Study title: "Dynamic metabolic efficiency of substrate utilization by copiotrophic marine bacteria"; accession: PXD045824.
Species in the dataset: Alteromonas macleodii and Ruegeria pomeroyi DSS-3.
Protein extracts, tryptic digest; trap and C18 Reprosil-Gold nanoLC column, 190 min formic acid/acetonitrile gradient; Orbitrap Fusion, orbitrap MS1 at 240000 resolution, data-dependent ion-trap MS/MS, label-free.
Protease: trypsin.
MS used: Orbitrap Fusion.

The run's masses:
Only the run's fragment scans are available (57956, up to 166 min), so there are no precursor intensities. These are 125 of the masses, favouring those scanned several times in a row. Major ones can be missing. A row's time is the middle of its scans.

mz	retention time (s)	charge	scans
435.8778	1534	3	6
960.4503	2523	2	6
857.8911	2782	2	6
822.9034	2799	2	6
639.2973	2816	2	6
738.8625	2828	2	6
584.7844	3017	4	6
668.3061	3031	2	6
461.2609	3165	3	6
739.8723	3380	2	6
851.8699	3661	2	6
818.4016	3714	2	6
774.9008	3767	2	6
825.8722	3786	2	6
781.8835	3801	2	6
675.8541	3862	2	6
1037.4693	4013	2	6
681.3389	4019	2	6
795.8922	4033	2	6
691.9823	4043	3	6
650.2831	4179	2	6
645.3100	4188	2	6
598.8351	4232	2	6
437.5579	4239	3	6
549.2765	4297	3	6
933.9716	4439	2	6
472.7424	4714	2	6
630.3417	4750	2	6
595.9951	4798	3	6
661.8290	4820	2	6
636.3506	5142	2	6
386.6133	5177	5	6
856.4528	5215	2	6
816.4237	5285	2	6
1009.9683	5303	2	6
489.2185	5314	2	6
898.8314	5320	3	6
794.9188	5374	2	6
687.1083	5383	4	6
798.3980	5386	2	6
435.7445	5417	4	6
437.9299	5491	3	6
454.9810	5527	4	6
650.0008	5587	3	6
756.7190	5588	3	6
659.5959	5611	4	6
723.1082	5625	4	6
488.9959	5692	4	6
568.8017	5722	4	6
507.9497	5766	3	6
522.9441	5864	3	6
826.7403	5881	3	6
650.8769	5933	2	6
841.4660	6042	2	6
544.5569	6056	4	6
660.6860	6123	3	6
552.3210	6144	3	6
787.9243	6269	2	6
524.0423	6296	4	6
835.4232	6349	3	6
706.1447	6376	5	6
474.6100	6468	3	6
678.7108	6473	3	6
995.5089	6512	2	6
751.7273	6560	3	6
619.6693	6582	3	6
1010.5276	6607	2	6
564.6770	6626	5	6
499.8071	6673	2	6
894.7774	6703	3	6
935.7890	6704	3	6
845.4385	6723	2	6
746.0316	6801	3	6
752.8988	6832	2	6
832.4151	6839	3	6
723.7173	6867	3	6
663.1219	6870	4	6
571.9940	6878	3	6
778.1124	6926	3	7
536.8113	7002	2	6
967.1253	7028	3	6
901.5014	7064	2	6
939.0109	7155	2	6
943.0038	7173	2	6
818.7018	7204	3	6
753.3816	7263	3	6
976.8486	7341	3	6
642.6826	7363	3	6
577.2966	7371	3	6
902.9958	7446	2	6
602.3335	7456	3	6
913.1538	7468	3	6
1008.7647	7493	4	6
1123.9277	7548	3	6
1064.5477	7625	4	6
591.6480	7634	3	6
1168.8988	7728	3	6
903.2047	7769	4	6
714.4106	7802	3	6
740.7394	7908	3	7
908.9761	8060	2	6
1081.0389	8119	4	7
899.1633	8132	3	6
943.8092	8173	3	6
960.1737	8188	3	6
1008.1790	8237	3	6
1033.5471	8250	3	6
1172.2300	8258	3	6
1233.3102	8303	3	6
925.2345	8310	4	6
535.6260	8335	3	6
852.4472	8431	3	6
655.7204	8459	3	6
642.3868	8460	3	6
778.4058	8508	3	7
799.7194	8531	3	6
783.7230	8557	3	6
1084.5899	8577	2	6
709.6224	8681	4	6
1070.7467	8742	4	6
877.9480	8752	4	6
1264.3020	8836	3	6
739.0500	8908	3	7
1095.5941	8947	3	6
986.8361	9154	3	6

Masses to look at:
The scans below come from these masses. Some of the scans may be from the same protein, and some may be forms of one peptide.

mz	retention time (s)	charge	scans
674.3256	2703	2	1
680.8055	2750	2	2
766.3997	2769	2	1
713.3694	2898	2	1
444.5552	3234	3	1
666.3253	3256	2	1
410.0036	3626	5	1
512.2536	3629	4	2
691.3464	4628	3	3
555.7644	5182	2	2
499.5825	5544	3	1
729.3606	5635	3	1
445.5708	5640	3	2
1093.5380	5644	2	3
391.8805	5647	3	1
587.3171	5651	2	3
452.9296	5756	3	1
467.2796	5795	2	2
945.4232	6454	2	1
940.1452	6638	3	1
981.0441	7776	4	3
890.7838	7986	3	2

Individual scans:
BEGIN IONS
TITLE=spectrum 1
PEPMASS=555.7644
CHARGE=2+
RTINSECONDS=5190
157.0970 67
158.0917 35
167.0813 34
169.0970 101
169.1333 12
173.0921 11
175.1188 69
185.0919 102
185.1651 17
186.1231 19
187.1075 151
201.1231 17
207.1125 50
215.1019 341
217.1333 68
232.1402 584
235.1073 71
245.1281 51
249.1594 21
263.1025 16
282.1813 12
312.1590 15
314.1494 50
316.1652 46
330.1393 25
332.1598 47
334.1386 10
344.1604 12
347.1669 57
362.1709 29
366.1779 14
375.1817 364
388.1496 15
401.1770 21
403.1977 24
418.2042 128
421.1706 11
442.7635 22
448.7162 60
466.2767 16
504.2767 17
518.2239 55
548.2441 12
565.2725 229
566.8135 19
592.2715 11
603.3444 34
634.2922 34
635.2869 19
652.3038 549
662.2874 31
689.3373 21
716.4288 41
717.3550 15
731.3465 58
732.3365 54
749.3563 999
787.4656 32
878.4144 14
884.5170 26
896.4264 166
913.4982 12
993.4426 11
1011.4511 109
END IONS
Fragment assignments: 749.3563: y7, 232.1402: y2, 652.3038: y6, 375.1817: y7^2, 215.1019: b2, 565.2725: y5, 896.4264: y8, 187.1075: a2, 418.2042: y4, 1011.4511: y9, 185.0919: internal PS, 235.1073: internal SF, 175.1188: y1, 217.1333: internal FP-CO, 157.0970: internal PS-CO, 448.7162: y8^2, 731.3465: y7-H2O, 347.1669: y3, 518.2239: internal PSFAD, 732.3365: y7-NH3, 245.1281: internal FP, 207.1125: internal SF-CO, 314.1494: internal FPS-H2O, 332.1598: internal FPS, 158.0917: y1-NH3, 167.0813: internal PS-H2O, 634.2922: y6-H2O, 362.1709: b3, 330.1393: y3-NH3, 403.1977: internal PSFA, 401.1770: y4-NH3, 263.1025: internal DF, 366.1779: y7-H2O^2, 878.4144: y8-H2O, 344.1604: b3-H2O, 548.2441: y5-NH3, 993.4426: y9-H2O, 421.1706: internal SFAD, 334.1386: internal FAD
Plausible peptides:
1) VDFPSFADGR: almost certain
From: Oxidoreductase probably involved in sulfite reduction (SPO2636, Q5LQ60)

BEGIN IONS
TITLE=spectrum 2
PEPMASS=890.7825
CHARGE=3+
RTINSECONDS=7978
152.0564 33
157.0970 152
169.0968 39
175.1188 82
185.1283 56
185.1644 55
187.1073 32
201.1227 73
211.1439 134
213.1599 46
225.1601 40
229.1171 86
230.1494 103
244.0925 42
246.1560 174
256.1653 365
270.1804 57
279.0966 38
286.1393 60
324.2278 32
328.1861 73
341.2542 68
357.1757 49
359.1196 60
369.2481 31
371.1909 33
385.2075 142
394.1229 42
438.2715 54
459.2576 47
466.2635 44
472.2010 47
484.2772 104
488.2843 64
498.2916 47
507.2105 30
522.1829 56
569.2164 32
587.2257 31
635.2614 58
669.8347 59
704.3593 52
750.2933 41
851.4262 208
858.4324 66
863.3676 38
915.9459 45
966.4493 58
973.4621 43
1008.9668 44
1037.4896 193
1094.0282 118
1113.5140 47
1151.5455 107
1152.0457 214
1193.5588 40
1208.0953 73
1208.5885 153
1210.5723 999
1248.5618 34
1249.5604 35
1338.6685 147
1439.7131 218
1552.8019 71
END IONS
Fragment assignments: 1210.5723: y10, 256.1653: b3, 1439.7131: y12, 1152.0457: y20^2 13C, 851.4262: y7, 1037.4896: y18^2, 246.1560: y2, 1208.5885: y21^2 13C, 157.0970: b2, 1338.6685: y11, 385.2075: internal GVLD, 1094.0282: y19^2, 1151.5455: y20^2, 484.2772: b5, 230.1494: internal TK, 229.1171: internal LD, 175.1188: y1, 1208.0953: y21^2, 201.1227: internal LD-CO, 328.1861: internal VLD, 1552.8019: y13, 341.2542: a4, 858.4324: y14^2, 488.2843: y4, 286.1393: internal DLG, 359.1196: internal GADD, 669.8347: y11^2, 966.4493: y8, 270.1804: internal GVL, 185.1644: internal VL-CO, 704.3593: y6, 357.1757: internal DLGA, 1113.5140: y9, 213.1599: internal VL, 915.9459: y15^2, 1008.9668: y17^2, 466.2635: b5-H2O, 973.4621: y16^2, 394.1229: internal DDY, 244.0925: internal GAD, 1193.5588: y10-NH3, 279.0966: internal DY, 369.2481: b4, 507.2105: internal DDYL
Plausible peptides:
1) VGVLDLGADDYLTKPFDFSELEAR: almost certain
From: DNA-binding response regulator (SPO0187, Q5LWY3)

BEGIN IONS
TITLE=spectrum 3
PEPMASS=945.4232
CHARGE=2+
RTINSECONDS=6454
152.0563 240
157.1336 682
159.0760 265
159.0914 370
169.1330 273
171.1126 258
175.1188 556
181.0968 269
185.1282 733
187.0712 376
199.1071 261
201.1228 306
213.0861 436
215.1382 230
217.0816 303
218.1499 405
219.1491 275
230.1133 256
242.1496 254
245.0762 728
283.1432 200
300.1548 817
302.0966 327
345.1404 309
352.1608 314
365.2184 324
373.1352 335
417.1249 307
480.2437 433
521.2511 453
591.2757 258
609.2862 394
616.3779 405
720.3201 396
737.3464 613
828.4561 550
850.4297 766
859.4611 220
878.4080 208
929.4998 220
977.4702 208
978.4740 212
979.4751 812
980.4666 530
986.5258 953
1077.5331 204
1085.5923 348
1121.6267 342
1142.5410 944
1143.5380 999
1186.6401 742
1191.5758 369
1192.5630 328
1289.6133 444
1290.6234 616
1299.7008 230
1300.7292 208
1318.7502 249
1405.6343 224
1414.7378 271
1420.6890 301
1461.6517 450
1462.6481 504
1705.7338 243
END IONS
Fragment assignments: 1143.5380: y9 13C, 1142.5410: y9, 300.1548: b3, 979.4751: y8, 850.4297: y7, 185.1282: b2, 157.1336: a2, 1290.6234: y10 13C, 737.3464: y6, 1462.6481: y12 13C, 1461.6517: y12, 1289.6133: y10, 480.2437: y4, 218.1499: y2, 720.3201: y6-NH3, 609.2862: y5, 373.1352: internal QED, 302.0966: internal DEG, 365.2184: y3, 417.1249: internal DEGD, 201.1228: y2-NH3, 591.2757: y5-H2O, 1705.7338: y14
Plausible peptides:
1) IADEGDFYEIQEDFAK: almost certain
From: Propionyl-CoA carboxylase beta chain (pccB, Q5LUG0)

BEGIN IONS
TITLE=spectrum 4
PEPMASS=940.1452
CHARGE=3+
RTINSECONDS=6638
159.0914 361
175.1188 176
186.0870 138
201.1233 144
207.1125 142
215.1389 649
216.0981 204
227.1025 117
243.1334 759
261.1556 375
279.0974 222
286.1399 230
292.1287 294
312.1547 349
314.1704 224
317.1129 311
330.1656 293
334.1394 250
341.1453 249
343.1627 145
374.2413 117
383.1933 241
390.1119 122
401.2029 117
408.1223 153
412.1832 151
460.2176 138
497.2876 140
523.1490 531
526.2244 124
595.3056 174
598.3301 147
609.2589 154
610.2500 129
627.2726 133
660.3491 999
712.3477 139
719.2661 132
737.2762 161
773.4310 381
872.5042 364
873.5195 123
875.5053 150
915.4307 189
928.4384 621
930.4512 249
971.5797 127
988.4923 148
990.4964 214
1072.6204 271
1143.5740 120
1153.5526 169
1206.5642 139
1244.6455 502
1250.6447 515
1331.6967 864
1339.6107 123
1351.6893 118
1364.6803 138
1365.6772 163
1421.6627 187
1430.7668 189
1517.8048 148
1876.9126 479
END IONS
Fragment assignments: 243.1334: b2, 215.1389: a2, 1250.6447: y10, 1876.9126: y16, 261.1556: y2, 312.1547: internal LDT-H2O, 330.1656: internal LDT, 341.1453: internal PEN, 930.4512: y16-NH3^2, 383.1933: b4-H2O, 314.1704: b3, 412.1832: internal PENA, 875.5053: y7, 988.4923: y17^2, 712.3477: b7-H2O, 627.2726: internal PENANT, 526.2244: internal PENAN, 1351.6893: y11, 401.2029: b4, 374.2413: y3
Plausible peptides:
1) IEASLDTLVPENANTPYDMKELINK: highly likely
From: Propionyl-CoA carboxylase beta chain (pccB, Q5LUG0)
Probably co-isolated: SFGASVSGDTVVLPGIMSR [z=2] - 175.1188: y1, 292.1287: b3, 660.3491: y6, 773.4310: y7, 872.5042: y8, 1072.6204: y10, 1331.6967: y13, 1430.7668: y14, 1517.8048: y15

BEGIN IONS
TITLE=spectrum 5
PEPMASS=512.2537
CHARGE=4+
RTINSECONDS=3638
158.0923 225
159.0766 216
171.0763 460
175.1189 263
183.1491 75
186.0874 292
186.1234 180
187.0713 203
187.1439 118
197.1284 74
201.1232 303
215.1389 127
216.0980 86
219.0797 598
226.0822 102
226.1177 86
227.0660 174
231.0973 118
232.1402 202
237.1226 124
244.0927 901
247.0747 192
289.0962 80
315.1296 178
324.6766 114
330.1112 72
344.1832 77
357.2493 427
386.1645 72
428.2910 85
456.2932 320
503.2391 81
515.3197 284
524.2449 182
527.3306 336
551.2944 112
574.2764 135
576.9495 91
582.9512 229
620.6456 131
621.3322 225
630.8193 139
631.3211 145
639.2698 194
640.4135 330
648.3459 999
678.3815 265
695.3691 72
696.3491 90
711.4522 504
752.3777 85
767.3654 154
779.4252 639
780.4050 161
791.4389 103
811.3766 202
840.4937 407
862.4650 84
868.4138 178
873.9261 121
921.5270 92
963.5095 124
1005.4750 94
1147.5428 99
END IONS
Fragment assignments: 244.0927: internal GDA, 175.1189: y1, 582.9512: y16^3, 158.0923: y1-NH3, 159.0766: a2, 187.0713: b2, 232.1402: y2, 639.2698: y5, 524.2449: y4, 868.4138: y7, 767.3654: y6, 631.3211: y11^2 13C, 630.8193: y11^2, 574.2764: y10^2, 620.6456: y17^3, 873.9261: y16^2, 1147.5428: y10, 1005.4750: y8, 752.3777: y13^2, 503.2391: y8^2
Plausible peptides:
1) ADLGDADKIAAHTKDYEGR: almost certain
From: Propionyl-CoA carboxylase beta chain (pccB, Q5LUG0)
Probably co-isolated: DMTYSAPLK [z=2] - 247.0747: b2, 357.2493: y3, 515.3197: y5, 678.3815: y6, 779.4252: y7

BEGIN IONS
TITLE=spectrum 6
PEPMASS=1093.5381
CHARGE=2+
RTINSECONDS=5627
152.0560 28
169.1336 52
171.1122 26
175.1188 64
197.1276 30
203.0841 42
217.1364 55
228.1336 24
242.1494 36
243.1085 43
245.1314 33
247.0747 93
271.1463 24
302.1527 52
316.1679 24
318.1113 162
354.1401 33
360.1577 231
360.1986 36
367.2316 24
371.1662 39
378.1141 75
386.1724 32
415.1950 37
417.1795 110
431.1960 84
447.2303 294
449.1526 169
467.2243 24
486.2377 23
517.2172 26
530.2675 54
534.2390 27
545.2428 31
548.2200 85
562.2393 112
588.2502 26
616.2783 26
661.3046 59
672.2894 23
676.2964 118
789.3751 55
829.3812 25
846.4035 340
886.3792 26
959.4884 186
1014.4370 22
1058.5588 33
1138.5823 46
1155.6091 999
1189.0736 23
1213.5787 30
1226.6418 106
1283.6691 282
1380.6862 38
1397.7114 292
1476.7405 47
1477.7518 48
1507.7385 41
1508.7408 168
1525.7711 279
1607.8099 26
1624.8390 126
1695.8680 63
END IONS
Fragment assignments: 1155.6091: y12, 846.4035: y9, 447.2303: y5, 1283.6691: y14, 1525.7711: y16, 360.1577: b3, 959.4884: y10, 449.1526: internal MDMA, 1508.7408: y16-NH3, 318.1113: internal DMA, 676.2964: y7, 562.2393: b5, 417.1795: internal DMAV, 1226.6418: y13, 247.0747: internal MD, 378.1141: internal MDM, 175.1188: y1, 1695.8680: y18, 661.3046: b6, 217.1364: a2, 169.1336: internal PV-CO, 302.1527: internal MAV, 1138.5823: y12-NH3, 243.1085: internal QN, 203.0841: internal MA, 371.1662: internal QNGA, 360.1986: y4, 1058.5588: y11, 245.1314: b2, 197.1276: internal PV, 534.2390: a5, 171.1122: internal AV, 886.3792: b8-NH3, 829.3812: y9-NH3, 367.2316: internal PVIG, 228.1336: internal VQ, 1014.4370: b10-NH3
Plausible peptides:
1) IMDMAVQNGAPVIGINDSGGAR: almost certain
From: Propionyl-CoA carboxylase beta chain (pccB, Q5LUG0)

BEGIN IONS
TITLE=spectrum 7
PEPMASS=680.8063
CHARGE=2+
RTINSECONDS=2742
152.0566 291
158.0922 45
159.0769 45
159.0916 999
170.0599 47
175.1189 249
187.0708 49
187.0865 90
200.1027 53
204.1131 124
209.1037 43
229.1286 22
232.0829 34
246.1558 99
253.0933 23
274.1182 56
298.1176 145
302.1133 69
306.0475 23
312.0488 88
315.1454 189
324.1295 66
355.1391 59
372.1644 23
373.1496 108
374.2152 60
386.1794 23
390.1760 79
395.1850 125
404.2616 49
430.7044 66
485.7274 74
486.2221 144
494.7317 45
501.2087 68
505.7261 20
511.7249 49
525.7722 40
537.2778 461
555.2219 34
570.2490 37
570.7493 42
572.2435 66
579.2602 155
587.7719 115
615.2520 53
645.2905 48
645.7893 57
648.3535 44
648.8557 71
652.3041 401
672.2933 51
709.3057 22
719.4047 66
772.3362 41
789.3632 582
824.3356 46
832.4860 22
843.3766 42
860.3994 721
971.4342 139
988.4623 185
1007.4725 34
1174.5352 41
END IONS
Fragment assignments: 159.0916: imm W, 860.3994: y7, 789.3632: y6, 537.2778: y4, 652.3041: y5, 175.1189: y1, 315.1454: internal WQ, 988.4623: y8, 579.2602: y9-NH3^2, 486.2221: y8-NH3^2, 971.4342: y8-NH3, 395.1850: y6^2, 587.7719: y9^2, 373.1496: b3, 246.1558: y2, 485.7274: y8-H2O^2, 302.1133: internal DW, 501.2087: b4, 324.1295: internal AHD, 430.7044: y7^2, 572.2435: b5, 374.2152: y3, 355.1391: b3-H2O, 645.7893: y10^2 13C, 274.1182: internal DW-CO, 200.1027: internal QA, 672.2933: p-NH3^2, 187.0708: b2, 645.2905: y10^2, 824.3356: b7, 159.0769: a2, 158.0922: y1-NH3, 494.7317: y8^2, 209.1037: internal AH, 843.3766: y7-NH3, 1174.5352: y9, 772.3362: y6-NH3, 555.2219: b5-NH3, 386.1794: y6-H2O^2, 253.0933: internal HD, 229.1286: y2-NH3, 709.3057: b6
Plausible peptides:
1) ADWQAHDYQAR: almost certain
From: Oxidoreductase probably involved in sulfite reduction (SPO2636, Q5LQ60)

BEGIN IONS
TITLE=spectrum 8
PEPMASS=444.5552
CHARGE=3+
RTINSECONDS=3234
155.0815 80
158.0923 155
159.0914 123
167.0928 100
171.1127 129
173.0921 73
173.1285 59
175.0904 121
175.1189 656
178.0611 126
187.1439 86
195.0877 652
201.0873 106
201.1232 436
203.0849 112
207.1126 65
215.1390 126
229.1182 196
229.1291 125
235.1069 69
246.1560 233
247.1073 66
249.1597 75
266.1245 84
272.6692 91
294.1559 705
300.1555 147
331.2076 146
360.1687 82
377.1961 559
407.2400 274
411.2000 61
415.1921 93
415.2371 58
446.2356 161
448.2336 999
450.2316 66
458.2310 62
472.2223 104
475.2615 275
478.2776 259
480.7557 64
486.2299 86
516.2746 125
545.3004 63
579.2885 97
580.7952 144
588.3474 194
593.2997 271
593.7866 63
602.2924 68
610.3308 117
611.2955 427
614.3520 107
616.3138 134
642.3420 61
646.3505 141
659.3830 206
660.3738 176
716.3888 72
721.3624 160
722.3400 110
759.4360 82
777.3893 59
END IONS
Fragment assignments: 448.2336: y4, 294.1559: b3, 175.1189: y1, 195.0877: b2, 377.1961: y3, 611.2955: y5, 407.2400: b4, 593.2997: b6, 478.2776: b5, 246.1560: y2, 721.3624: b7, 158.0923: y1-NH3, 300.1555: internal LAD, 229.1291: y2-NH3, 175.0904: internal AM-CO, 203.0849: internal AM, 167.0928: a2, 360.1687: y3-NH3, 235.1069: internal YA, 207.1126: internal YA-CO
Plausible peptides:
1) GHVLADQYAMAR: almost certain
From: Oxidoreductase probably involved in sulfite reduction (SPO2636, Q5LQ60)

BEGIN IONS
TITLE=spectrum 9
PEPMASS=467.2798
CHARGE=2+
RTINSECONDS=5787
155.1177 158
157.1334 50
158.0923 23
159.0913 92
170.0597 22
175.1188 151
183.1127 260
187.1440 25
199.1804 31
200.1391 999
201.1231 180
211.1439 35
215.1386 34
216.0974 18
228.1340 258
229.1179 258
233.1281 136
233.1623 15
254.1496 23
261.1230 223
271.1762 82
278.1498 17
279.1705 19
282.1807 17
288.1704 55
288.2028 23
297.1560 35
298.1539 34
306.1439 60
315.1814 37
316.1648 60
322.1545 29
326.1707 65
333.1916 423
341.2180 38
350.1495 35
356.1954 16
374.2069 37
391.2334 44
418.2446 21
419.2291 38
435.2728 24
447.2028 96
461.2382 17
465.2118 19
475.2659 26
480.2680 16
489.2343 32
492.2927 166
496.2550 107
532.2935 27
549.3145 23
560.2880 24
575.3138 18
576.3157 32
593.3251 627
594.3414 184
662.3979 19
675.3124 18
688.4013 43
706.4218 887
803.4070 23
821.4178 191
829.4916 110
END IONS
Fragment assignments: 200.1391: a2, 706.4218: y6, 228.1340: b2, 492.2927: y4, 175.1188: y1, 271.1762: y2-NH3, 306.1439: internal TGF, 288.1704: y5-H2O^2, 341.2180: b3, 419.2291: internal ITGF, 215.1386: internal IT, 576.3157: y5-NH3, 475.2659: y4-NH3, 187.1440: internal IT-CO, 435.2728: y3, 288.2028: y2, 158.0923: y1-NH3, 418.2446: y3-NH3
Plausible peptides:
1) NIITGFIR: almost certain
From: Propionyl-CoA carboxylase beta chain (pccB, Q5LUG0)

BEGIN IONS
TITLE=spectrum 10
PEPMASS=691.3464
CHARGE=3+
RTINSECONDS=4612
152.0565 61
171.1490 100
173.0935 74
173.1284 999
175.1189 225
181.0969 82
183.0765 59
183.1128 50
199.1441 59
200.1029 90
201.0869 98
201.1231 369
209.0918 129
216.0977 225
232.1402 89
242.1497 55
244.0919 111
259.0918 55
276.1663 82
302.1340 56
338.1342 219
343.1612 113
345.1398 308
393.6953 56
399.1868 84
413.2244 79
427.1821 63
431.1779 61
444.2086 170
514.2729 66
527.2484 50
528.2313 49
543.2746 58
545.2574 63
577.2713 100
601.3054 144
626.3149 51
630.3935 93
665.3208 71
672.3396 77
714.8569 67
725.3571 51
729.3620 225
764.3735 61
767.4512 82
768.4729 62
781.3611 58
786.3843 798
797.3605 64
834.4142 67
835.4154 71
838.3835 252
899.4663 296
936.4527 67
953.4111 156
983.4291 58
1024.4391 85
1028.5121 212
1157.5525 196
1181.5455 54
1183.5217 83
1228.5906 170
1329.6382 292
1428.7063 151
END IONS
Fragment assignments: 173.1284: a2, 786.3843: y8, 201.1231: b2, 345.1398: internal TNE, 899.4663: y9, 1329.6382: y13, 216.0977: internal TN, 729.3620: y7, 175.1189: y1, 1028.5121: y10, 1157.5525: y11, 1228.5906: y12, 444.2086: internal VTNE, 1428.7063: y14, 601.3054: y5, 343.1612: internal NEV, 244.0919: internal NE, 171.1490: internal VV-CO, 201.0869: internal AE, 399.1868: b4-NH3, 276.1663: y2, 413.2244: y3, 672.3396: y6, 173.0935: internal TA, 665.3208: y13^2, 714.8569: y14^2, 936.4527: y18^2, 514.2729: y4, 545.2574: b5, 431.1779: internal TAEE, 183.0765: internal AE-H2O, 199.1441: internal VV, 393.6953: y8^2, 302.1340: internal TAE, 259.0918: internal EE, 626.3149: b6-H2O, 527.2484: b5-H2O, 183.1128: b2-H2O, 528.2313: b5-NH3
Plausible peptides:
1) TVTNEVVTAEELGGASTHTR: almost certain
From: Propionyl-CoA carboxylase beta chain (pccB, Q5LUG0)
Probably co-isolated: EPEADGGFSWER [z=2] - 427.1821: b4, 577.2713: y4, 781.3611: y6, 838.3835: y7, 953.4111: y8

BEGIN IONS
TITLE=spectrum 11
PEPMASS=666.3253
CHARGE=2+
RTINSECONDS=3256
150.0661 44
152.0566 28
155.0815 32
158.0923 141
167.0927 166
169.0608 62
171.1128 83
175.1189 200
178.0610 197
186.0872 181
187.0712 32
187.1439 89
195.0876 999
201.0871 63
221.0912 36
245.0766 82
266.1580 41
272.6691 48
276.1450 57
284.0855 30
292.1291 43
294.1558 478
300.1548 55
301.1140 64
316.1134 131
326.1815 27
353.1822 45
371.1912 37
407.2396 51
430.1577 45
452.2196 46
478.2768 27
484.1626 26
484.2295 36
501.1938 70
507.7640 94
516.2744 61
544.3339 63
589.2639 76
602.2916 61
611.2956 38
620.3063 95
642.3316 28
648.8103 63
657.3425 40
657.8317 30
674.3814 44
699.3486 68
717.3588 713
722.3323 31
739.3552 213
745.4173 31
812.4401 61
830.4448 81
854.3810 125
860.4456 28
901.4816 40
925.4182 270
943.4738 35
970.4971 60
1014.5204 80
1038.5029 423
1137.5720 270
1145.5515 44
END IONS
Same neutral mass as scan 8, in a different charge state and at about the same time. The peaks in common include scan 8's b2, b3, b4, b5, y1 and y5.
Fragment assignments: 195.0876: b2, 294.1558: b3, 1038.5029: y9, 925.4182: y8, 1137.5720: y10, 739.3552: y6, 175.1189: y1, 167.0927: a2, 158.0923: y1-NH3, 854.3810: y7, 276.1450: b3-H2O, 300.1548: internal LAD, 407.2396: b4, 292.1291: internal QY, 266.1580: a3, 611.2956: y5, 187.0712: internal AD, 722.3323: y6-NH3, 478.2768: b5
Plausible peptides:
1) GHVLADQYAMAR: highly likely
From: Oxidoreductase probably involved in sulfite reduction (SPO2636, Q5LQ60)
Probably co-isolated: NADEALPPASMSK [z=2] - 186.0872: b2, 301.1140: b3, 430.1577: b4, 452.2196: y4, 501.1938: b5, 620.3063: y6, 717.3588: y7, 830.4448: y8, 901.4816: y9, 1145.5515: y11

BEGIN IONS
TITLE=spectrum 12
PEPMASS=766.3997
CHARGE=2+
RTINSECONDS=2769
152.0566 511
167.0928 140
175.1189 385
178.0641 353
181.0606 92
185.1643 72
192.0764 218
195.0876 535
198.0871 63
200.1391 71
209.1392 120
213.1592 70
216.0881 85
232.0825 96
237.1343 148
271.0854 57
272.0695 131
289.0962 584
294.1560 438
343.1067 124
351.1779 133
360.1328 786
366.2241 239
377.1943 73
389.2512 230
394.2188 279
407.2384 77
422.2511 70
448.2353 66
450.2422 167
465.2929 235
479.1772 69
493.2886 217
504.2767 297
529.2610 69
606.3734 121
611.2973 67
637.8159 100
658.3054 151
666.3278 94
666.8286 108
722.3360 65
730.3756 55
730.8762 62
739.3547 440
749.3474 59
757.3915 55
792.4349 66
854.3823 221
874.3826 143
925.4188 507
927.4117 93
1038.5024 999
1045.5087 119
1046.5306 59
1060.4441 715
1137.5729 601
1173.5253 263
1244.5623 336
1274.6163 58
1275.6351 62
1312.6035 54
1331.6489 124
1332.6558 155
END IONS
Fragment assignments: 1038.5024: y9, 1137.5729: y10, 925.4188: y8, 739.3547: y6, 294.1560: internal GHV, 175.1189: y1, 394.2188: b4, 366.2241: a4, 465.2929: a5, 854.3823: y7, 493.2886: b5, 1332.6558: y12 13C, 1331.6489: y12, 606.3734: b6, 666.8286: y12^2 13C, 637.8159: y11^2, 666.3278: y12^2, 407.2384: internal GHVL, 377.1943: y3, 200.1391: b2, 422.2511: internal KGHV, 611.2973: y5, 448.2353: y4, 792.4349: b8, 722.3360: y6-NH3, 730.8762: y13^2 13C, 1274.6163: y11, 730.3756: y13^2
Plausible peptides:
1) AKGHVLADQYAMAR as its M+1 isotope: almost certain
From: Oxidoreductase probably involved in sulfite reduction (SPO2636, Q5LQ60)

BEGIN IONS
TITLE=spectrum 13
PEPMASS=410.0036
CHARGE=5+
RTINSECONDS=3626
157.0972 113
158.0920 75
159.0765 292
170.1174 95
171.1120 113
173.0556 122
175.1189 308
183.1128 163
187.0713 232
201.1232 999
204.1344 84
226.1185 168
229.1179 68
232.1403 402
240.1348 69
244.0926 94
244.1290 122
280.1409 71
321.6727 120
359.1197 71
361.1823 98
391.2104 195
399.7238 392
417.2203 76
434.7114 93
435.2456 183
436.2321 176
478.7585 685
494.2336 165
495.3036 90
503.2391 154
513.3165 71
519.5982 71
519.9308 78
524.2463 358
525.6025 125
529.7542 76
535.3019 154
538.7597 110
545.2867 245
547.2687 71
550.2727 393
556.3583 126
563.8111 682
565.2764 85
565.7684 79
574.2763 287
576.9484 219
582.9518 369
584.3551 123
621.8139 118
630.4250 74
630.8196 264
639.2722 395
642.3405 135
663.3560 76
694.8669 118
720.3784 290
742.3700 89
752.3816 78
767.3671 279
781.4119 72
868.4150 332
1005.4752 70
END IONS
The same neutral mass as scan 5, at another charge and at about the same time. Recurring here: scan 5's y6, y7, y8, y8^2, y10^2, y11^2, y13^2 and y16^3.
Fragment assignments: 201.1232: internal DL-CO, 232.1403: y2, 639.2722: y5, 582.9518: y16^3, 524.2463: y4, 868.4150: y7, 175.1189: y1, 159.0765: a2, 574.2763: y10^2, 767.3671: y6, 630.8196: y11^2, 187.0713: b2, 494.2336: y8-H2O^2, 503.2391: y8^2, 525.6025: y14^3, 173.0556: internal GD, 244.1290: internal DK, 621.8139: y11-H2O^2, 694.8669: y12^2, 171.1120: internal LG, 538.7597: y9^2, 361.1823: y3, 244.0926: internal GDA, 434.7114: y7^2, 565.2764: y10-H2O^2, 565.7684: y10-NH3^2, 752.3816: y13^2, 529.7542: y9-H2O^2, 158.0920: y1-NH3, 359.1197: internal GDAD, 280.1409: internal AAH, 1005.4752: y8, 229.1179: internal DL
Plausible peptides:
1) ADLGDADKIAAHTKDYEGR: almost certain
From: Propionyl-CoA carboxylase beta chain (pccB, Q5LUG0)

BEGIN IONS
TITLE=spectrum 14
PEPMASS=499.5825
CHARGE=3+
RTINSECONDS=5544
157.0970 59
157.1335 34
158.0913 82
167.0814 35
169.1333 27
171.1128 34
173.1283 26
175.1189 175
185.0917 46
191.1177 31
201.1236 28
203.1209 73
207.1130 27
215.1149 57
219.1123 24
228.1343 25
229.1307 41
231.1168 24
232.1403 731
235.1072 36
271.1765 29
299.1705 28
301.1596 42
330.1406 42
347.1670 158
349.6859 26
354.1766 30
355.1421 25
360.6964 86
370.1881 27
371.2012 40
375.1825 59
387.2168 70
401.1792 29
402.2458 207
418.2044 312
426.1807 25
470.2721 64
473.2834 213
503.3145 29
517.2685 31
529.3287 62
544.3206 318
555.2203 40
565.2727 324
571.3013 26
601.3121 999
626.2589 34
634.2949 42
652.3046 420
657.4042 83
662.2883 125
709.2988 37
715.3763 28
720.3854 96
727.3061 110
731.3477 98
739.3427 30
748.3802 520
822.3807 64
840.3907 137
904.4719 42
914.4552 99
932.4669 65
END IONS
Against scan 1, this peptide measures about 386.21 Da heavier. Shared peaks include that scan's y1, y2, y3, y4, y5, y6 and y7^2. Moved by the same mass: scan 1's b2 to 601.3121 (b5 here), b3 to 748.3802 (b6 here).
Fragment assignments: 601.3121: b5, 232.1403: y2, 748.3802: b6, 652.3046: y6, 565.2727: y5, 418.2044: y4, 175.1189: y1, 347.1670: y3, 914.4552: b8-H2O, 731.3477: b6-NH3, 720.3854: a6, 158.0913: y1-NH3, 203.1209: a2, 387.2168: b3, 932.4669: b8, 470.2721: internal VRVD, 157.0970: internal PS-CO, 375.1825: y7^2, 215.1149: y2-NH3, 185.0917: internal PS, 330.1406: y3-NH3, 904.4719: a8, 301.1596: b5^2, 634.2949: y6-H2O, 371.2012: internal RVD, 235.1072: internal SF, 167.0814: internal PS-H2O, 191.1177: internal FA-CO, 401.1792: y4-NH3, 370.1881: b3-NH3, 207.1130: internal SF-CO, 219.1123: internal FA, 231.1168: b2
Plausible peptides:
1) MVRVDFPSFADGR: almost certain
From: Oxidoreductase probably involved in sulfite reduction (SPO2636, Q5LQ60)

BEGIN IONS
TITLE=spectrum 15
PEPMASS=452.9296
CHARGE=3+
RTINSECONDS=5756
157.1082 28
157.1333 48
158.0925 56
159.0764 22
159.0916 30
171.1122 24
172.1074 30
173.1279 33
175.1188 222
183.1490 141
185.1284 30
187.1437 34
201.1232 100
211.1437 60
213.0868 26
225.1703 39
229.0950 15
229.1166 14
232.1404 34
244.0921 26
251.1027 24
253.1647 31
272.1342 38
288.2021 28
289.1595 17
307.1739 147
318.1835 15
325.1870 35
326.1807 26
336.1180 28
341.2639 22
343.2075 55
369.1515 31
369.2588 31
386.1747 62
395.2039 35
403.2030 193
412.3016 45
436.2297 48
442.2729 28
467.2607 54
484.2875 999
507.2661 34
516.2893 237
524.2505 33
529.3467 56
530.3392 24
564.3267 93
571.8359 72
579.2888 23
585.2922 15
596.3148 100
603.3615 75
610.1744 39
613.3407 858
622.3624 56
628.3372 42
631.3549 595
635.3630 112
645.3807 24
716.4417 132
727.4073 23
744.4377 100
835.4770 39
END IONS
Fragment assignments: 484.2875: b4, 613.3407: y5, 631.3549: b5, 516.2893: y4, 175.1188: y1, 403.2030: y3, 307.1739: y5^2, 183.1490: internal LP-CO, 716.4417: a6, 744.4377: b6, 596.3148: y5-NH3, 603.3615: a5, 386.1747: y3-NH3, 211.1437: internal LP, 158.0925: y1-NH3, 467.2607: b4-NH3, 272.1342: y2-NH3, 325.1870: internal PLN, 369.2588: b3, 253.1647: b2-NH3, 157.1082: y1-H2O, 727.4073: b6-NH3, 341.2639: a3, 289.1595: y2, 229.0950: internal NN
Plausible peptides:
1) RLVDFLPLNNR: almost certain
From: Propionyl-CoA carboxylase beta chain (pccB, Q5LUG0)

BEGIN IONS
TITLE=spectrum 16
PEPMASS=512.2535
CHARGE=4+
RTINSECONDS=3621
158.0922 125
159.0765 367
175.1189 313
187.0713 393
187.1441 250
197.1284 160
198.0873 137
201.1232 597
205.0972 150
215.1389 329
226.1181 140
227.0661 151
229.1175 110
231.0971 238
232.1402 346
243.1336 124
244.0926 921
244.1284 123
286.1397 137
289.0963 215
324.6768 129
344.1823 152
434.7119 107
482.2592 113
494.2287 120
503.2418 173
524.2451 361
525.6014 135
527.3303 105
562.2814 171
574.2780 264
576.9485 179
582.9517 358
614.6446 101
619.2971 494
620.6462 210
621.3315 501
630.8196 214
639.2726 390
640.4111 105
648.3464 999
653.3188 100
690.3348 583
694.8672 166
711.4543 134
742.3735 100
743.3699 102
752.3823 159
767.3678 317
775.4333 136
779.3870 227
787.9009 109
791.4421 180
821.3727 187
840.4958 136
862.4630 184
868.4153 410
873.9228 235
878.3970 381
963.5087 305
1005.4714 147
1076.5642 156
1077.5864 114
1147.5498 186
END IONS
Same precursor as scan 5 and at about the same time. The peaks in common include that scan's y8^2, y10, y10^2, y11^2, y13^2, y16^2, y16^3 and y17^3.
Fragment assignments: 244.0926: internal GDA, 868.4153: y7, 187.0713: b2, 639.2726: y5, 159.0765: a2, 524.2451: y4, 582.9517: y16^3, 232.1402: y2, 767.3678: y6, 175.1189: y1, 574.2780: y10^2, 873.9228: y16^2, 779.3870: y14-NH3^2, 630.8196: y11^2, 620.6462: y17^3, 1147.5498: y10, 503.2418: y8^2, 694.8672: y12^2, 752.3823: y13^2, 1005.4714: y8, 286.1397: internal DLG, 525.6014: y14^3, 158.0922: y1-NH3, 787.9009: y14^2, 434.7119: y7^2, 743.3699: y13-H2O^2
Plausible peptides:
1) ADLGDADKIAAHTKDYEGR: almost certain
From: Propionyl-CoA carboxylase beta chain (pccB, Q5LUG0)
Probably co-isolated: ITEILTSGADKTGVK [z=3] - 215.1389: b2, 344.1823: b3, 775.4333: y8, 862.4630: y9, 963.5087: y10

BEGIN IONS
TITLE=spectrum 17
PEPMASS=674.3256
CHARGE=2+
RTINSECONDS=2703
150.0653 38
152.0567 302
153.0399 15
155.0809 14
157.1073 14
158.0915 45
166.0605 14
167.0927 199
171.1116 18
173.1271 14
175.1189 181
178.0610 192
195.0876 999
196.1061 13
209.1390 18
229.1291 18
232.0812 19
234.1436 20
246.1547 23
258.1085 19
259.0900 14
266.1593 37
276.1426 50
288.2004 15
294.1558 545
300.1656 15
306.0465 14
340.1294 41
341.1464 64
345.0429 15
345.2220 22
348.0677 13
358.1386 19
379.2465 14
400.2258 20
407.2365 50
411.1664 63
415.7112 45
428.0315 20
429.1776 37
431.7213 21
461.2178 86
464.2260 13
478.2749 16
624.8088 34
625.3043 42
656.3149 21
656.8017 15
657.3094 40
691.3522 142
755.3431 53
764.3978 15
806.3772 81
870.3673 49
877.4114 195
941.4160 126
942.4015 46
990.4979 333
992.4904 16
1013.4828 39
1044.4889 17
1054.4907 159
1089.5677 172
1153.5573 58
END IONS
Relative to scan 8, this peptide measures about 15.99 Da heavier. Recurring here: scan 8's b2, b3, b4, b5, y1 and y2. Shifted by that mass: that scan's y4 to 464.2260.
Fragment assignments: 195.0876: b2, 294.1558: b3, 990.4979: y9-CH4SO, 167.0927: a2, 877.4114: y8-CH4SO, 175.1189: y1, 1089.5677: y10-CH4SO, 1054.4907: y9, 691.3522: y6-CH4SO, 941.4160: y8, 806.3772: y7-CH4SO, 1153.5573: y10, 755.3431: y6, 276.1426: b3-H2O, 407.2365: b4, 870.3673: y7, 158.0915: y1-NH3, 266.1593: a3, 246.1547: y2, 400.2258: y4-CH4SO, 229.1291: y2-NH3, 478.2749: b5, 157.1073: y1-H2O, 464.2260: y4
Plausible peptides:
1) GHVLADQYAM[Oxidation]AR: almost certain
From: Oxidoreductase probably involved in sulfite reduction (SPO2636, Q5LQ60)

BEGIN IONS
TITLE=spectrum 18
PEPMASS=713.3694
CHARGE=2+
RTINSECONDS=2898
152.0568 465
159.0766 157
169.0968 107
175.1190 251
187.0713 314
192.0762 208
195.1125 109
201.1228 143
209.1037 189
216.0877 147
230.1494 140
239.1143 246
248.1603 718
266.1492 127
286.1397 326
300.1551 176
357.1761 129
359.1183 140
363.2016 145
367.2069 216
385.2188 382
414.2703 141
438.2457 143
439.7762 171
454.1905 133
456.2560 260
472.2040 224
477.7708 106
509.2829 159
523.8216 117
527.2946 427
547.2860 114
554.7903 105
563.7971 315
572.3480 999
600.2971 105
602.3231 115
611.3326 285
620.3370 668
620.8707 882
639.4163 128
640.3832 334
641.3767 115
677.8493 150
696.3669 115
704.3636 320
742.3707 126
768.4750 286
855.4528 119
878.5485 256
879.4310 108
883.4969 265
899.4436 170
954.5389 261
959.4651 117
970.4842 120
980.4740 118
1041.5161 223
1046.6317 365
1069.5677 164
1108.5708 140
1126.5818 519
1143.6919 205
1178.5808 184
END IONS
Against scan 13, the neutral mass is about 620.26 Da lighter. Recurring here: scan 13's b2. Moved by the same mass: that scan's y7 to 248.1603 (y2 here), y8 to 385.2188 (y3 here).
Fragment assignments: 248.1603: y2, 620.3370: y12^2, 1126.5818: y11, 527.2946: y5, 385.2188: y3, 640.3832: y6, 286.1397: internal DLG, 704.3636: p-H2O^2, 563.7971: y11^2, 187.0713: b2, 768.4750: y7, 611.3326: y12-H2O^2, 883.4969: y8, 954.5389: y9, 456.2560: y4, 239.1143: internal HT, 472.2040: b5, 1041.5161: b11, 367.2069: y3-H2O, 209.1037: internal AH, 1178.5808: b12, 300.1551: b3, 899.4436: b9, 1069.5677: y10, 509.2829: y5-H2O, 159.0766: a2, 677.8493: y13^2, 438.2457: y4-H2O, 1108.5708: y11-H2O, 230.1494: y2-H2O, 359.1183: internal GDAD, 454.1905: b5-H2O, 357.1761: b4, 970.4842: b10, 477.7708: y9^2, 554.7903: y11-H2O^2
Plausible peptides:
1) ADLGDADKIAAHTK: almost certain
From: Propionyl-CoA carboxylase beta chain (pccB, Q5LUG0)
Probably co-isolated: VSPPPAPAAPKPAVK [z=2] - 414.2703: y4, 639.4163: y6, 878.5485: y9, 1046.6317: y11, 1143.6919: y12

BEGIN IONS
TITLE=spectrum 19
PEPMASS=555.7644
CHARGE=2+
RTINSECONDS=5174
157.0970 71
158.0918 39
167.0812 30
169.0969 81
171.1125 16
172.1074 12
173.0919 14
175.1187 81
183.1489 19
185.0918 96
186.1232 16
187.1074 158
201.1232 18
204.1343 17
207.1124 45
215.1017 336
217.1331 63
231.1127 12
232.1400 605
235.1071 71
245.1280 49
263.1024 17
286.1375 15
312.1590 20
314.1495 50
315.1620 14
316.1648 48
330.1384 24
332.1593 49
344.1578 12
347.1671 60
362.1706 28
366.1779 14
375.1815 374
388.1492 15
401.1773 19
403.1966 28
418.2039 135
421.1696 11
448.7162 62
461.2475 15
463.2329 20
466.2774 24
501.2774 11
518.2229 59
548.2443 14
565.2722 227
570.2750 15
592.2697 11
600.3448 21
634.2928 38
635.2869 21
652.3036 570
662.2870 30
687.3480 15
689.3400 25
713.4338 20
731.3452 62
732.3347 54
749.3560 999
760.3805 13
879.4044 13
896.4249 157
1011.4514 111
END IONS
The same precursor as scan 1 and at about the same time. The peaks in common include that scan's y4, y5, y6, y7, y7^2, y8, y8^2 and y9.
Fragment assignments: 749.3560: y7, 232.1400: y2, 652.3036: y6, 375.1815: y7^2, 215.1017: b2, 565.2722: y5, 187.1074: a2, 896.4249: y8, 418.2039: y4, 1011.4514: y9, 185.0918: internal PS, 175.1187: y1, 235.1071: internal SF, 157.0970: internal PS-CO, 217.1331: internal FP-CO, 731.3452: y7-H2O, 448.7162: y8^2, 347.1671: y3, 518.2229: internal PSFAD, 732.3347: y7-NH3, 314.1495: internal FPS-H2O, 245.1280: internal FP, 332.1593: internal FPS, 207.1124: internal SF-CO, 158.0918: y1-NH3, 634.2928: y6-H2O, 167.0812: internal PS-H2O, 362.1706: b3, 403.1966: internal PSFA, 330.1384: y3-NH3, 401.1773: y4-NH3, 263.1024: internal DF, 366.1779: y7-H2O^2, 548.2443: y5-NH3, 344.1578: b3-H2O, 421.1696: internal SFAD
Plausible peptides:
1) VDFPSFADGR: almost certain
From: Oxidoreductase probably involved in sulfite reduction (SPO2636, Q5LQ60)

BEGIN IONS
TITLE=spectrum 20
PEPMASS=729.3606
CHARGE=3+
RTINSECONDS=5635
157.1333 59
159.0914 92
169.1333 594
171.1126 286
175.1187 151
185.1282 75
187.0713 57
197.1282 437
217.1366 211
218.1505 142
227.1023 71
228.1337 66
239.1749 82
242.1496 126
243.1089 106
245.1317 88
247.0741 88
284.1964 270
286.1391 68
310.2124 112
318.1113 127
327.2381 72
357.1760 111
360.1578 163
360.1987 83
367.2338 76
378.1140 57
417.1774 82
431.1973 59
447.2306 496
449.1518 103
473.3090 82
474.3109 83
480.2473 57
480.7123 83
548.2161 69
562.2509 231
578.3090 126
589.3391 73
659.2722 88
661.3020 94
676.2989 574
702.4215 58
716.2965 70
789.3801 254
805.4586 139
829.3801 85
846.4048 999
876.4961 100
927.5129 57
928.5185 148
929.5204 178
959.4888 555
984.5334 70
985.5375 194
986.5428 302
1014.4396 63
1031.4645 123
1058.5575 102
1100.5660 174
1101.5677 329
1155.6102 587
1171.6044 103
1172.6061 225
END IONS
The same neutral mass as scan 6, in a different charge state and at about the same time. Recurring here: that scan's y1, y4, y5, y7, y9, y10, y11 and y12.
Fragment assignments: 846.4048: y9, 169.1333: internal PV-CO, 1155.6102: y12, 676.2989: y7, 959.4888: y10, 447.2306: y5, 197.1282: internal PV, 171.1126: internal AV, 284.1964: internal IGI, 789.3801: y8, 217.1366: a2, 360.1578: b3, 175.1187: y1, 318.1113: internal DMA, 578.3090: y12^2, 1031.4645: b10, 310.2124: internal PVI, 243.1089: internal QN, 449.1518: internal MDMA, 1058.5575: y11, 661.3020: b6, 245.1317: b2, 247.0741: internal MD, 659.2722: y7-NH3, 829.3801: y9-NH3, 360.1987: y4, 417.1774: internal DMAV, 367.2338: internal PVIG, 228.1337: internal VQ, 1014.4396: b10-NH3, 378.1140: internal MDM, 480.2473: y10^2
Plausible peptides:
1) IMDMAVQNGAPVIGINDSGGAR: almost certain
From: Propionyl-CoA carboxylase beta chain (pccB, Q5LUG0)

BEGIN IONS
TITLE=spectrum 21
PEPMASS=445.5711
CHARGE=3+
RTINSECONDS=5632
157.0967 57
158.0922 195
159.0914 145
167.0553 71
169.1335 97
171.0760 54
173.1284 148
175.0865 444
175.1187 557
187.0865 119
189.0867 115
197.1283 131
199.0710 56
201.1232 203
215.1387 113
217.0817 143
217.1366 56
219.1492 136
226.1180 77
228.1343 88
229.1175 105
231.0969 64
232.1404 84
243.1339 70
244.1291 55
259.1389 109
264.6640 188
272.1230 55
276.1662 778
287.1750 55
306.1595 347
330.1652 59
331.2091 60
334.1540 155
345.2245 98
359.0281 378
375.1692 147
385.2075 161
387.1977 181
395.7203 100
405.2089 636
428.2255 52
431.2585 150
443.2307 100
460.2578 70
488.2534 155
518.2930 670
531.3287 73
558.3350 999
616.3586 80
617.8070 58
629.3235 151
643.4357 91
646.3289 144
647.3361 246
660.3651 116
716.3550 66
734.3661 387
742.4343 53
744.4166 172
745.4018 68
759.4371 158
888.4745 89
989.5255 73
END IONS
Fragment assignments: 276.1662: y2, 518.2930: y4, 405.2089: y3, 175.1187: y1, 734.3661: y6, 647.3361: y5, 158.0922: y1-NH3, 387.1977: y3-H2O, 488.2534: b4, 629.3235: y5-H2O, 375.1692: b3, 259.1389: y2-NH3, 460.2578: a4, 716.3550: y6-H2O, 330.1652: internal LSE
Plausible peptides:
1) MKDILSELETR: almost certain
From: Propionyl-CoA carboxylase beta chain (pccB, Q5LUG0)

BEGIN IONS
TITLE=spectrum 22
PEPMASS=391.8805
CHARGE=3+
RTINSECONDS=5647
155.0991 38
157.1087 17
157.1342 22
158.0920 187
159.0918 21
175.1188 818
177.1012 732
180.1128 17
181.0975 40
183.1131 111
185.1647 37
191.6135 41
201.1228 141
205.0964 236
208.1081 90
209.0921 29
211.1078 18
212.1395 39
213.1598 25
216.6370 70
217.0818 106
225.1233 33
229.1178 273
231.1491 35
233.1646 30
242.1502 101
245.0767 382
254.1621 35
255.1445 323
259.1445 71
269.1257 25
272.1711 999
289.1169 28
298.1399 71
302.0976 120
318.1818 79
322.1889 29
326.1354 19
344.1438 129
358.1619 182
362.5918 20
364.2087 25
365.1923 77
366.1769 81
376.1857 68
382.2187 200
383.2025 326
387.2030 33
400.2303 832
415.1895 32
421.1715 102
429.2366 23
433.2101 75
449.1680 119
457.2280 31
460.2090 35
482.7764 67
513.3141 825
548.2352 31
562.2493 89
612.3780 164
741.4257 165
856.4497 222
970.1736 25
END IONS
Fragment assignments: 272.1711: y2, 400.2303: y3, 513.3141: y4, 175.1188: y1, 177.1012: a2, 245.0767: internal DE, 383.2025: y3-NH3, 255.1445: y2-NH3, 229.1178: internal ID, 205.0964: b2, 856.4497: y7, 382.2187: y3-H2O, 158.0920: y1-NH3, 358.1619: internal IDE, 741.4257: y6, 612.3780: y5, 201.1228: internal ID-CO, 344.1438: internal DEV, 217.0818: internal DE-CO, 242.1502: internal IQ, 562.2493: b5, 318.1818: b3, 433.2101: b4, 376.1857: internal FID, 185.1647: internal VI-CO, 254.1621: y2-H2O, 457.2280: internal IDEV, 213.1598: internal VI, 326.1354: internal DEV-H2O, 157.1087: y1-H2O
Plausible peptides:
1) GFIDEVIQPR: almost certain
From: Propionyl-CoA carboxylase beta chain (pccB, Q5LUG0)

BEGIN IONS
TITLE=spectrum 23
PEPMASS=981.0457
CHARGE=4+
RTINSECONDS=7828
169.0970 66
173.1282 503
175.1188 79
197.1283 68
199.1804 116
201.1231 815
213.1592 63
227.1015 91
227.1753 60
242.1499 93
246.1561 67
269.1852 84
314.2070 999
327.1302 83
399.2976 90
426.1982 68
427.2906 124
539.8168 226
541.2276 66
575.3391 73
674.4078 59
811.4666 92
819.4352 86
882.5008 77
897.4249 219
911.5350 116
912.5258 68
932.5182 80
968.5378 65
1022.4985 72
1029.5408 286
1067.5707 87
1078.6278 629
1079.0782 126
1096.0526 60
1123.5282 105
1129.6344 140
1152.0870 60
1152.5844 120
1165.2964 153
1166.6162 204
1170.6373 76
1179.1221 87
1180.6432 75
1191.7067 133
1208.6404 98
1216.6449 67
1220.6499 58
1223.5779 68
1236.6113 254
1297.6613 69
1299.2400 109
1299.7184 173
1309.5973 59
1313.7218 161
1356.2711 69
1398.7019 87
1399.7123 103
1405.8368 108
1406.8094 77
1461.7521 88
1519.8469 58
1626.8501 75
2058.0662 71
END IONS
Fragment assignments: -
Plausible peptides: no confident match

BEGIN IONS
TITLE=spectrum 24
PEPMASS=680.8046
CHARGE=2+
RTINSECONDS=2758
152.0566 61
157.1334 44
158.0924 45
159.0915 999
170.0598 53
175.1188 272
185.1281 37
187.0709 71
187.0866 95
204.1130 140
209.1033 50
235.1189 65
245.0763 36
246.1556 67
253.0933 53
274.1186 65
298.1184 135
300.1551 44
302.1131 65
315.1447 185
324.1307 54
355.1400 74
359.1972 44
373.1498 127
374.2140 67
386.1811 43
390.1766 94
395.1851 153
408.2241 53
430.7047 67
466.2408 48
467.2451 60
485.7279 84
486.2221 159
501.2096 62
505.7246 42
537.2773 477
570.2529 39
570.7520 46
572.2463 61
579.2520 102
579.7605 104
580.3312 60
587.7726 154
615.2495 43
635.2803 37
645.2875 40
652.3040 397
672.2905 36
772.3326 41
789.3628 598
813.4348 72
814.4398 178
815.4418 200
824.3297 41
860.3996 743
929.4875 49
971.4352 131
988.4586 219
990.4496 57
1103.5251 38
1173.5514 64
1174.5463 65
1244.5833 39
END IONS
Same precursor as scan 7 and at about the same time. Shared peaks include scan 7's y6, y6^2, y7, y7^2, y8, y9, y9^2 and y10^2.
Fragment assignments: 159.0915: imm W, 860.3996: y7, 789.3628: y6, 537.2773: y4, 652.3040: y5, 175.1188: y1, 988.4586: y8, 315.1447: internal WQ, 486.2221: y8-NH3^2, 587.7726: y9^2, 395.1851: y6^2, 971.4352: y8-NH3, 373.1498: b3, 485.7279: y8-H2O^2, 355.1400: b3-H2O, 187.0709: b2, 246.1556: y2, 374.2140: y3, 430.7047: y7^2, 274.1186: internal DW-CO, 302.1131: internal DW, 1174.5463: y9, 501.2096: b4, 572.2463: b5, 324.1307: internal AHD, 253.0933: internal HD, 209.1033: internal AH, 158.0924: y1-NH3, 386.1811: y6-H2O^2, 824.3297: b7, 772.3326: y6-NH3, 645.2875: y10^2, 635.2803: y5-NH3, 672.2905: p-NH3^2
Plausible peptides:
1) ADWQAHDYQAR: almost certain
From: Oxidoreductase probably involved in sulfite reduction (SPO2636, Q5LQ60)

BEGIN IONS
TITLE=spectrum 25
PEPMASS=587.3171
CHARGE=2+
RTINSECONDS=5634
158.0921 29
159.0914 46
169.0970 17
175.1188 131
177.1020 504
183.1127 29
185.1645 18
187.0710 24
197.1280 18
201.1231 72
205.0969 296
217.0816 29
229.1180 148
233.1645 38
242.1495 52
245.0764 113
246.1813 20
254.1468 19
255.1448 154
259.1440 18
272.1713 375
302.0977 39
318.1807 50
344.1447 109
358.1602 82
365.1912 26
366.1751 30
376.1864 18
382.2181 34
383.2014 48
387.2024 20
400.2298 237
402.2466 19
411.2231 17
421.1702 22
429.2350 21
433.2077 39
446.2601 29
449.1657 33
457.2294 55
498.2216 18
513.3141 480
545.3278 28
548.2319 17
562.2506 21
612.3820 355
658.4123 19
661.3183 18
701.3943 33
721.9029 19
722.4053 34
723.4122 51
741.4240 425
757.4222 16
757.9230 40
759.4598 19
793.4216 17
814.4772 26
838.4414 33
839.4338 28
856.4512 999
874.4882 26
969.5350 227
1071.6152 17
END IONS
Same neutral mass as scan 22, in a different charge state and at about the same time. The peaks in common include that scan's b5, y1, y2, y3, y4, y5, y6 and y7.
Fragment assignments: 856.4512: y7, 177.1020: a2, 513.3141: y4, 741.4240: y6, 272.1713: y2, 612.3820: y5, 205.0969: b2, 400.2298: y3, 969.5350: y8, 255.1448: y2-NH3, 229.1180: internal ID, 175.1188: y1, 245.0764: internal DE, 344.1447: internal DEV, 358.1602: internal IDE, 201.1231: internal ID-CO, 457.2294: internal IDEV, 242.1495: internal IQ, 723.4122: y6-H2O, 318.1807: b3, 383.2014: y3-NH3, 433.2077: b4, 382.2181: y3-H2O, 838.4414: y7-H2O, 158.0921: y1-NH3, 217.0816: internal DE-CO, 562.2506: b5, 661.3183: b6, 376.1864: internal FID
Plausible peptides:
1) GFIDEVIQPR: almost certain
From: Propionyl-CoA carboxylase beta chain (pccB, Q5LUG0)

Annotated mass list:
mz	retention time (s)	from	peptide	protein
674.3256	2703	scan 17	GHVLADQYAM[Oxidation]AR	Oxidoreductase probably involved in sulfite reduction (Q5LQ60)
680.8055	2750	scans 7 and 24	ADWQAHDYQAR	Oxidoreductase probably involved in sulfite reduction (Q5LQ60)
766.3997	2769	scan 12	AKGHVLADQYAMAR as its M+1 isotope	Oxidoreductase probably involved in sulfite reduction (Q5LQ60)
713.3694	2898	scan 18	ADLGDADKIAAHTK	pccB
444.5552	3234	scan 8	GHVLADQYAMAR	Oxidoreductase probably involved in sulfite reduction (Q5LQ60)
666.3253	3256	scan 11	GHVLADQYAMAR	Oxidoreductase probably involved in sulfite reduction (Q5LQ60)
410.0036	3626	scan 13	ADLGDADKIAAHTKDYEGR	pccB
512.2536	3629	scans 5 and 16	ADLGDADKIAAHTKDYEGR	pccB
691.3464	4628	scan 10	TVTNEVVTAEELGGASTHTR	pccB
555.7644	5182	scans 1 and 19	VDFPSFADGR	Oxidoreductase probably involved in sulfite reduction (Q5LQ60)
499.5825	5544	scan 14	MVRVDFPSFADGR	Oxidoreductase probably involved in sulfite reduction (Q5LQ60)
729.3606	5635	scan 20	IMDMAVQNGAPVIGINDSGGAR	pccB
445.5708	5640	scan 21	MKDILSELETR	pccB
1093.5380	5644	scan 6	IMDMAVQNGAPVIGINDSGGAR	pccB
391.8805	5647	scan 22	GFIDEVIQPR	pccB
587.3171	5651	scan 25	GFIDEVIQPR	pccB
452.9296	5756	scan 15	RLVDFLPLNNR	pccB
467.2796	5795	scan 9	NIITGFIR	pccB
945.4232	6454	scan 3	IADEGDFYEIQEDFAK	pccB
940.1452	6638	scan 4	IEASLDTLVPENANTPYDMKELINK	pccB
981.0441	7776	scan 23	unknown	-
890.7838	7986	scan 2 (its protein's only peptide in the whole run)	VGVLDLGADDYLTKPFDFSELEAR	DNA-binding response regulator (Q5LWY3) (rests on one peptide)

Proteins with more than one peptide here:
- Scans 1, 7, 8, 11, 12, 14, 17, 19 and 24: 5 peptides of Oxidoreductase probably involved in sulfite reduction (SPO2636, Q5LQ60). These scans cover residues 52-64, 83-96 and 122-132 of its 135 residues.
- Scans 3, 4, 5, 6, 9, 10, 13, 15, 16, 18, 20, 21, 22 and 25: 10 peptides of Propionyl-CoA carboxylase beta chain (pccB, Q5LUG0). These scans cover residues 1-11, 111-132, 200-219, 240-250, 265-313, 442-460 and 471-480 of its 510 residues.